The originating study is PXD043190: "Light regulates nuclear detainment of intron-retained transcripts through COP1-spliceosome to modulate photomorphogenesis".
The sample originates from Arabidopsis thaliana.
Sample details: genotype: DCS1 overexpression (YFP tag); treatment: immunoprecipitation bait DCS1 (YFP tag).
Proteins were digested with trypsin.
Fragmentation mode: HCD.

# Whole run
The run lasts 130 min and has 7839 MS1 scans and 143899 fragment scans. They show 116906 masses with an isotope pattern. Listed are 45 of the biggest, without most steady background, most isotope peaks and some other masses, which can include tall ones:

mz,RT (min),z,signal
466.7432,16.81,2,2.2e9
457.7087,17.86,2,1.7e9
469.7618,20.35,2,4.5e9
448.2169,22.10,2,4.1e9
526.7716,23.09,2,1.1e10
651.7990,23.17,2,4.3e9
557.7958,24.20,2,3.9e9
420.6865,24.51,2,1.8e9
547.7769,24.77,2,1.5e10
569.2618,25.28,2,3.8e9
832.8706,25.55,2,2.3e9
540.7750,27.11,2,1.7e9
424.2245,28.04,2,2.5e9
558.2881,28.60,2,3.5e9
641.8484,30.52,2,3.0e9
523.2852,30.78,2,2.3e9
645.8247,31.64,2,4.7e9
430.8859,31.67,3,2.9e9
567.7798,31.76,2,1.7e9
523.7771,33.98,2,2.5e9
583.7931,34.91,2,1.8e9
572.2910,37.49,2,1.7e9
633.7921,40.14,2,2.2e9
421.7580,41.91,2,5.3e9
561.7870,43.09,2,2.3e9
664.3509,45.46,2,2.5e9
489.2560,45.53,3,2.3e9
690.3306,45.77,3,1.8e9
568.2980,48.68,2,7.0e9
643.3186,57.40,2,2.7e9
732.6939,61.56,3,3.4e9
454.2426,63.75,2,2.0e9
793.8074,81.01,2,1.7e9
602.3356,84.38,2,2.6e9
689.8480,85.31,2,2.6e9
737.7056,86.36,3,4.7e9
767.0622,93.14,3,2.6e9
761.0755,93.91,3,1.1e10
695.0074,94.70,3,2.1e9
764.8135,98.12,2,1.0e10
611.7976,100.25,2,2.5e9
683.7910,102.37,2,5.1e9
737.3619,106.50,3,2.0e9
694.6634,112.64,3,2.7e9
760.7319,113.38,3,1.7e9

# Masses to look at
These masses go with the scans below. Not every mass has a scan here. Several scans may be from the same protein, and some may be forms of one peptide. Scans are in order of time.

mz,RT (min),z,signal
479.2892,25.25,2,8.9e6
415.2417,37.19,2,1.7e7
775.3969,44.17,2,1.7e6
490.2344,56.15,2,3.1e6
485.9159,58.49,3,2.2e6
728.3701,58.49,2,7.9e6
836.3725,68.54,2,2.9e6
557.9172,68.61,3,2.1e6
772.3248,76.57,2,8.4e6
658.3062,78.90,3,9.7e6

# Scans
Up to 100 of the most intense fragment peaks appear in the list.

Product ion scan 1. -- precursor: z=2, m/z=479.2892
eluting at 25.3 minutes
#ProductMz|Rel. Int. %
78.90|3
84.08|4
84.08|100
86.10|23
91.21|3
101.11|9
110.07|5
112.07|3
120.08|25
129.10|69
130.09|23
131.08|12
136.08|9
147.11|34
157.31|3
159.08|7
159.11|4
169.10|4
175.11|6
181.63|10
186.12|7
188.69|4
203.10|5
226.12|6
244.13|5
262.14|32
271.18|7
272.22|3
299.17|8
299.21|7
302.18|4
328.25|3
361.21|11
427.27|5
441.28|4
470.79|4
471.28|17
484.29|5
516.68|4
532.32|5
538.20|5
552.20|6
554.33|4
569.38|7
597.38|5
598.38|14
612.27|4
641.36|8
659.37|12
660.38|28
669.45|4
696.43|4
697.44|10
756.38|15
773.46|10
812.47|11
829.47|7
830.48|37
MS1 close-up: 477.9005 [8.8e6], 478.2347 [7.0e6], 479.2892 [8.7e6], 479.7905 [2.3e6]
Ions assigned: 84.08 (Imm-K-NH3), 86.10 (Imm-L/I), 101.11 (a1+), 129.10 (y1-H2O+), 130.09 (y1-NH3+), 147.11 (y1+), 169.10 (b2-NH3+), 186.12 (b2+), 244.13 (y2-H2O+), 262.14 (y2+), 299.17 (internal-GIGA), 299.21 (b3+), 361.21 (y3+), 427.27 (b5+), 484.29 (b6+), 569.38 (a7+), 597.38 (b7+), 641.36 (y7-H2O+), 659.37 (y7+), 829.47 (y9+)
Candidate: KGIGAGIVDK (99%)
Protein: ATP synthase subunit d, mitochondrial (At3g52300, Q9FT52)

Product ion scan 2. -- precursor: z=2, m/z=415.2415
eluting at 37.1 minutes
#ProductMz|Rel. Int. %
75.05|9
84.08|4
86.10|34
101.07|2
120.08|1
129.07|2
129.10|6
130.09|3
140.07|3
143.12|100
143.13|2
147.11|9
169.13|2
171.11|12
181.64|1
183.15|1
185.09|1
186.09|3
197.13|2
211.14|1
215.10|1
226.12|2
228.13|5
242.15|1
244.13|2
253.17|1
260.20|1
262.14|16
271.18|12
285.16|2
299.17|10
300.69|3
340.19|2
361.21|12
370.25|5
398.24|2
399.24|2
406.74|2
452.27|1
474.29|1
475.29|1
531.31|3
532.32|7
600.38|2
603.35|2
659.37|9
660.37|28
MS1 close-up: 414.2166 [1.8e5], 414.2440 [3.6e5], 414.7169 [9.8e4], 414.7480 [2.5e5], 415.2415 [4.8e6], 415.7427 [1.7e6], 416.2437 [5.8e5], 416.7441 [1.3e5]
Against scan 1, this peptide measures about 128.10 Da lighter. The peaks in common include scan 1's y1+, y2+, y3+ and y7+. Moved by the same mass: that scan's b3+ to 171.11 (b2+ here), b5+ to 299.17 (b4+ here).
Ions assigned: 84.08 (Imm-K-NH3), 86.10 (Imm-L/I), 101.07 (internal-GA-CO), 129.07 (internal-GA), 129.10 (y1-H2O+), 130.09 (y1-NH3+), 143.12 (a2+), 147.11 (y1+), 171.11 (b2+), 186.09 (internal-GAG), 215.10 (internal-VD), 228.13 (b3+), 242.15 (internal-IGA), 244.13 (y2-H2O+), 262.14 (y2+), 271.18 (a4+), 299.17 (b4+), 361.21 (y3+), 474.29 (y4+), 531.31 (y5+), 659.37 (y7+)
Candidate: GIGAGIVDK (99%)
Protein: ATP synthase subunit d, mitochondrial (At3g52300, Q9FT52)

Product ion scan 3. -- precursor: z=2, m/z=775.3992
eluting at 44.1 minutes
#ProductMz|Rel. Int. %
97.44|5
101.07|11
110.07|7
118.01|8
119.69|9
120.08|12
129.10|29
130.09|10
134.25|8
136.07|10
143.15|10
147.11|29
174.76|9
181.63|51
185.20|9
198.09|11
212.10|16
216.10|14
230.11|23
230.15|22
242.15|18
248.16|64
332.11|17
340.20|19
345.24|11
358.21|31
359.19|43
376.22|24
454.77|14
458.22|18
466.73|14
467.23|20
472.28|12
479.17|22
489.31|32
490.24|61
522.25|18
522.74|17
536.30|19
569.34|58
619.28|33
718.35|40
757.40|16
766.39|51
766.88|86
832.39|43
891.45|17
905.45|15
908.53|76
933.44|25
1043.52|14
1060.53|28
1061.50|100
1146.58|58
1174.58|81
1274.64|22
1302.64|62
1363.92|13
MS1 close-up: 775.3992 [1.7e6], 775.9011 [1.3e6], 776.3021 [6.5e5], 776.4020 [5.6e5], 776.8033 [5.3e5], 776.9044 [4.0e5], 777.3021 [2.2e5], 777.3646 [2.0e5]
Ions assigned: 101.07 (Imm-Q), 120.08 (Imm-F), 129.10 (y1-H2O+), 130.09 (y1-NH3+), 147.11 (y1+), 198.09 (internal-NT-H2O), 212.10 (internal-TQ-H2O), 216.10 (internal-NT), 230.11 (internal-TQ), 230.15 (y2-H2O+), 242.15 (internal-QL), 248.16 (y2+), 358.21 (y3-H2O+), 359.19 (y3-NH3+), 376.22 (y3+), 458.22 (b8-H2O++), 467.23 (b8++), 472.28 (y4-NH3+), 489.31 (y4+), 490.24 (b4+), 522.25 (b9-H2O++), 522.74 (b9-NH3++), 619.28 (b5+), 718.35 (b6+), 766.39 (precursor-H2O++), 766.88 (precursor-NH3++), 832.39 (b7+), 905.45 (a8+), 933.44 (b8+), 1061.50 (b9+), 1146.58 (a10+), 1174.58 (b10+), 1274.64 (a11+), 1302.64 (b11+)
Candidate: RAFDEVNTQLQTK (99%)
Protein: ATP synthase subunit d, mitochondrial (At3g52300, Q9FT52)

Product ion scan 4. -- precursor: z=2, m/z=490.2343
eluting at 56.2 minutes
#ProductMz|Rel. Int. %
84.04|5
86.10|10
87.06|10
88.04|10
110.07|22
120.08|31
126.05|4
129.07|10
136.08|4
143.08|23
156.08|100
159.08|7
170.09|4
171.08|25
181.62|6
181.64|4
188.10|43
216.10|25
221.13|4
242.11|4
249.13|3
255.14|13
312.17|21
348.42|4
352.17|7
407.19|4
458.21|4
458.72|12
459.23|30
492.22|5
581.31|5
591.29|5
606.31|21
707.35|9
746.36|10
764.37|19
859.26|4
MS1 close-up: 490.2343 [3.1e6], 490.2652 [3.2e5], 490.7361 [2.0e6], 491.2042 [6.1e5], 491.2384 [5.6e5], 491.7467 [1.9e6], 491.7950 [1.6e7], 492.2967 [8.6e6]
Ions assigned: 87.06 (a1+), 110.07 (Imm-H), 120.08 (Imm-F), 156.08 (y1+), 159.08 (internal-TG), 188.10 (a2+), 216.10 (b2+), 255.14 (y2+), 312.17 (y3+), 352.17 (internal-FFG), 459.23 (y4+), 606.31 (y5+), 707.35 (y6+), 746.36 (y7-H2O+), 764.37 (y7+)
Candidate: NTGTFFGVH (99%)
Protein: Late embryogenesis abundant protein LEA-2 subgroup domain-containing protein (C24_LOCUS3711, A0A5S9WPI9)

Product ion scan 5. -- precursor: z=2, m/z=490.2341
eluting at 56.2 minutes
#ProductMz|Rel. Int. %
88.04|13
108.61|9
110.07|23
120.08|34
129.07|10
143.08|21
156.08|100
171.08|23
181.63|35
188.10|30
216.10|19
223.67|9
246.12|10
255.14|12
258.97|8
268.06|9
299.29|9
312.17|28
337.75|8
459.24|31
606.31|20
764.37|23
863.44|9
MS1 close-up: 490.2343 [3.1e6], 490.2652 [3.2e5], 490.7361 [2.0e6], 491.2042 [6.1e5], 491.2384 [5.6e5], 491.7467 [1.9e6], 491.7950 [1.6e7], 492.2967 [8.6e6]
Same precursor as scan 4 and at about the same time. Shared peaks include scan 4's b2+, y1+, y2+, y3+, y4+, y5+ and y7+.
Ions assigned: 110.07 (Imm-H), 120.08 (Imm-F), 156.08 (y1+), 188.10 (a2+), 216.10 (b2+), 255.14 (y2+), 312.17 (y3+), 459.24 (y4+), 606.31 (y5+), 764.37 (y7+)
Candidate: NTGTFFGVH (99%)
Protein: Late embryogenesis abundant protein LEA-2 subgroup domain-containing protein (C24_LOCUS3711, A0A5S9WPI9)

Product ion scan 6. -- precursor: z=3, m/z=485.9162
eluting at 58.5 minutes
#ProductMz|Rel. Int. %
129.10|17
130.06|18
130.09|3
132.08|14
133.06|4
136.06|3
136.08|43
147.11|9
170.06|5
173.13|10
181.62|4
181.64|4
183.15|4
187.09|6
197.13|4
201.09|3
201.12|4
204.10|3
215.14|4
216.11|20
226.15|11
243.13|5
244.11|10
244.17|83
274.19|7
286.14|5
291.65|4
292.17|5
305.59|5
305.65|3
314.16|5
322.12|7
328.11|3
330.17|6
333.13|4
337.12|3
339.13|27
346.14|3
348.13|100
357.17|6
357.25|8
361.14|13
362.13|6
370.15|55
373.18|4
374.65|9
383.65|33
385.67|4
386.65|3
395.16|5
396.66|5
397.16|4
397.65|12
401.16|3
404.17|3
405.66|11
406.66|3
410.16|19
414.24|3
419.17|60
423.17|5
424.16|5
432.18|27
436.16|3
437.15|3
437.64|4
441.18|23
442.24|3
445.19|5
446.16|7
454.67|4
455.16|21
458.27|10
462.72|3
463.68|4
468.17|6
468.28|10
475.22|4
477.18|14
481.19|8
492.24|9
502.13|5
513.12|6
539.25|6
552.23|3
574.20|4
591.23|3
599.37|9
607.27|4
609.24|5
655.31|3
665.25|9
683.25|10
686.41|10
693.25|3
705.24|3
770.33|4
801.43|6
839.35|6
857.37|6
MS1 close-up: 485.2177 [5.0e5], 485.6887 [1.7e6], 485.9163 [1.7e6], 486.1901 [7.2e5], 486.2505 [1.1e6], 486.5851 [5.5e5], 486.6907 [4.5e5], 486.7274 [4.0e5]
Ions assigned: 129.10 (y1-H2O+), 130.09 (y1-NH3+), 136.08 (Imm-Y), 147.11 (y1+), 226.15 (y2-H2O+), 244.17 (y2+), 292.17 (b2+), 330.17 (internal-SIE), 357.25 (y3+), 385.67 (b6++), 445.19 (internal-DSIE), 468.28 (y4-H2O+), 475.22 (b4-NH3+), 492.24 (b4+), 599.37 (y5+), 655.31 (b5+), 686.41 (y6+), 770.33 (b6+), 801.43 (y7+), 839.35 (b7-H2O+), 857.37 (b7+)
Candidate: YKEAYDSIEIPK (99%)
Protein: ATP synthase subunit d, mitochondrial (At3g52300, Q9FT52)

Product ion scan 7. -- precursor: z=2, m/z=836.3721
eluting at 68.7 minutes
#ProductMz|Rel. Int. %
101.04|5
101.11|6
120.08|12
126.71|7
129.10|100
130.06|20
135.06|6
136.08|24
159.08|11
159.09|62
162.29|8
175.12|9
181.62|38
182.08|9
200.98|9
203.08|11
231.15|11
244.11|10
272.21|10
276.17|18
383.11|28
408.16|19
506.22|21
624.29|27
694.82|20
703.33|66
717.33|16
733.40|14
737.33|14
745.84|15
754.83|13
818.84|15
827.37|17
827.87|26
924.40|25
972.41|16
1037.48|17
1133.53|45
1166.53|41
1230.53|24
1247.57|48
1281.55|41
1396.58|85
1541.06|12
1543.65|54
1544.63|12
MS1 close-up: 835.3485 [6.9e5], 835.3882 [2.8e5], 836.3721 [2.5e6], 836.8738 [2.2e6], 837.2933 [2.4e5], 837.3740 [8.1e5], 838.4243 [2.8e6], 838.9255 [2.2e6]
Ions assigned: 101.11 (a1+), 120.08 (Imm-F), 136.08 (Imm-Y), 159.09 (Imm-W), 182.08 (y1+), 244.11 (internal-WG), 276.17 (b2+), 506.22 (b4+), 624.29 (b10++), 717.33 (b11++), 737.33 (b12-NH3++), 745.84 (b12++), 827.37 (precursor-H2O++), 827.87 (precursor-NH3++), 924.40 (y7+), 1037.48 (y8+), 1133.53 (b9+), 1166.53 (y9+), 1230.53 (b10-NH3+), 1247.57 (b10+), 1281.55 (y10+), 1396.58 (y11+), 1543.65 (y12+)
Candidate: KFDDEIRNDNWGY (99%)
Protein: ATP synthase subunit d, mitochondrial (At3g52300, Q9FT52)

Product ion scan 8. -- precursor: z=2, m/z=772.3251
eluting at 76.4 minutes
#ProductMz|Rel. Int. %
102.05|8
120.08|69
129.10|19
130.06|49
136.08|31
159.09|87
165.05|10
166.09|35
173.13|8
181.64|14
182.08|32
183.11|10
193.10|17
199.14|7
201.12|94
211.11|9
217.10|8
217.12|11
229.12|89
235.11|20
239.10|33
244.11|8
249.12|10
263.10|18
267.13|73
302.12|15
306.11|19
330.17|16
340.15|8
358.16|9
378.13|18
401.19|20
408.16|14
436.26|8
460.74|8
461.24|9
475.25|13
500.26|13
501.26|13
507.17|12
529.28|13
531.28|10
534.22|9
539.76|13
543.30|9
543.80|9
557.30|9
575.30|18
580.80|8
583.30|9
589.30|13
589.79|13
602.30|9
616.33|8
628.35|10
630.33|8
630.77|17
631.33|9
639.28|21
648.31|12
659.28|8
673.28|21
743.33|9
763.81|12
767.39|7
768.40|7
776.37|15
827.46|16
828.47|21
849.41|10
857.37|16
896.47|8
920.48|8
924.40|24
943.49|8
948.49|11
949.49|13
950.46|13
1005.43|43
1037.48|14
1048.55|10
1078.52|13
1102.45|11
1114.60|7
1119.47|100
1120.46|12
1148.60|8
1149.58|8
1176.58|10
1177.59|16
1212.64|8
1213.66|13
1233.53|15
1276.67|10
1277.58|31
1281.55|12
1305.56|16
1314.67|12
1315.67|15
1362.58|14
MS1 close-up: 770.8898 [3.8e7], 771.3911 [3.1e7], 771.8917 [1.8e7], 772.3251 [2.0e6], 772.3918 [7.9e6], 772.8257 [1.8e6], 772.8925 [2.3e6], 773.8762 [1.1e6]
Compared with scan 7, the neutral mass is about 128.09 Da lighter. Shared peaks include that scan's y1+, y7+, y8+ and y10+. Shifted by that mass: that scan's b4+ to 378.13 (b3+ here), b9+ to 1005.43 (b8+ here), b10+ to 1119.47 (b9+ here).
Ions assigned: 102.05 (Imm-E), 120.08 (Imm-F), 136.08 (Imm-Y), 159.09 (Imm-W), 182.08 (y1+), 235.11 (a2+), 239.10 (y2+), 263.10 (b2+), 340.15 (internal-DEI-H2O), 358.16 (internal-DEI), 378.13 (b3+), 507.17 (b4+), 673.28 (b11-NH3++), 763.81 (precursor-NH3++), 776.37 (b6+), 924.40 (y7+), 1005.43 (b8+), 1037.48 (y8+), 1102.45 (b9-NH3+), 1119.47 (b9+), 1281.55 (y10+), 1305.56 (b10+), 1362.58 (b11+)
Candidate: FDDEIRNDNWGY (99%)
Protein: ATP synthase subunit d, mitochondrial (At3g52300, Q9FT52)

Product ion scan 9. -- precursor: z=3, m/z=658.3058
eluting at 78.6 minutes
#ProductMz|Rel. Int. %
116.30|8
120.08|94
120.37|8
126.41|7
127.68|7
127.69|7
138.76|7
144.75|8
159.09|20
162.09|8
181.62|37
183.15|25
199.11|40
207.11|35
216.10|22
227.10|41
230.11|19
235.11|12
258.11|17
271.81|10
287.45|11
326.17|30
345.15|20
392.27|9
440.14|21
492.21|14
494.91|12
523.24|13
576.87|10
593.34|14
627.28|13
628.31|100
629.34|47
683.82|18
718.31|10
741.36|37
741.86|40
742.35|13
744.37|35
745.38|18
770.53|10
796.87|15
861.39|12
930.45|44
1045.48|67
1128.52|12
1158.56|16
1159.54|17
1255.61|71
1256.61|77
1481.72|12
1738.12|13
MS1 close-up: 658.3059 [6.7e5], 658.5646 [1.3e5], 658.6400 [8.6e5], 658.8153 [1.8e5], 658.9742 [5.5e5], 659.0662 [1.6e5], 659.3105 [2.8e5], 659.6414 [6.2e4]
Ions assigned: 120.08 (Imm-F), 159.09 (Imm-W), 199.11 (internal-EP-CO), 207.11 (a2+), 216.10 (internal-SQ), 227.10 (internal-EP), 230.11 (internal-QE-CO), 235.11 (b2+), 258.11 (internal-QE), 326.17 (internal-PID), 492.21 (b4+), 523.24 (y7++), 627.28 (internal-PIDWD), 628.31 (y9++), 629.34 (y4+), 683.82 (y10-H2O++), 718.31 (b6+), 741.36 (y11++), 741.86 (y11++ iso1), 744.37 (y5+), 796.87 (y12-H2O++), 861.39 (y13-NH3++), 930.45 (y6+), 1045.48 (y7+), 1158.56 (y8+), 1255.61 (y9+), 1256.61 (y9+ iso1), 1481.72 (y11+)
Candidate: FSQEPEPIDWDYYRK (99%)
Protein: ATP synthase subunit d, mitochondrial (At3g52300, Q9FT52)

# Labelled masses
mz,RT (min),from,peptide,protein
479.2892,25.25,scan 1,KGIGAGIVDK,At3g52300
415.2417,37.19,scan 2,GIGAGIVDK,At3g52300
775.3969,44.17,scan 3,RAFDEVNTQLQTK,At3g52300
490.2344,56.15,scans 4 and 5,NTGTFFGVH,Late embryogenesis abundant protein LEA-2 subgroup domain-containing protein (A0A5S9WPI9)
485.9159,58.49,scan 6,YKEAYDSIEIPK,At3g52300
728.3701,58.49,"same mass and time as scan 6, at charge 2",YKEAYDSIEIPK,At3g52300
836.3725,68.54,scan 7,KFDDEIRNDNWGY,At3g52300
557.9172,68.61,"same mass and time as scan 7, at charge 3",KFDDEIRNDNWGY,At3g52300
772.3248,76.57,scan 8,FDDEIRNDNWGY,At3g52300
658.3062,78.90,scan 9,FSQEPEPIDWDYYRK,At3g52300

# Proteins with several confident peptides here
- Scans 1, 2, 3, 6, 7, 8 and 9: 7 peptides of ATP synthase subunit d, mitochondrial (At3g52300, Q9FT52). These scans cover residues 42-90 and 156-168 of its 168 residues.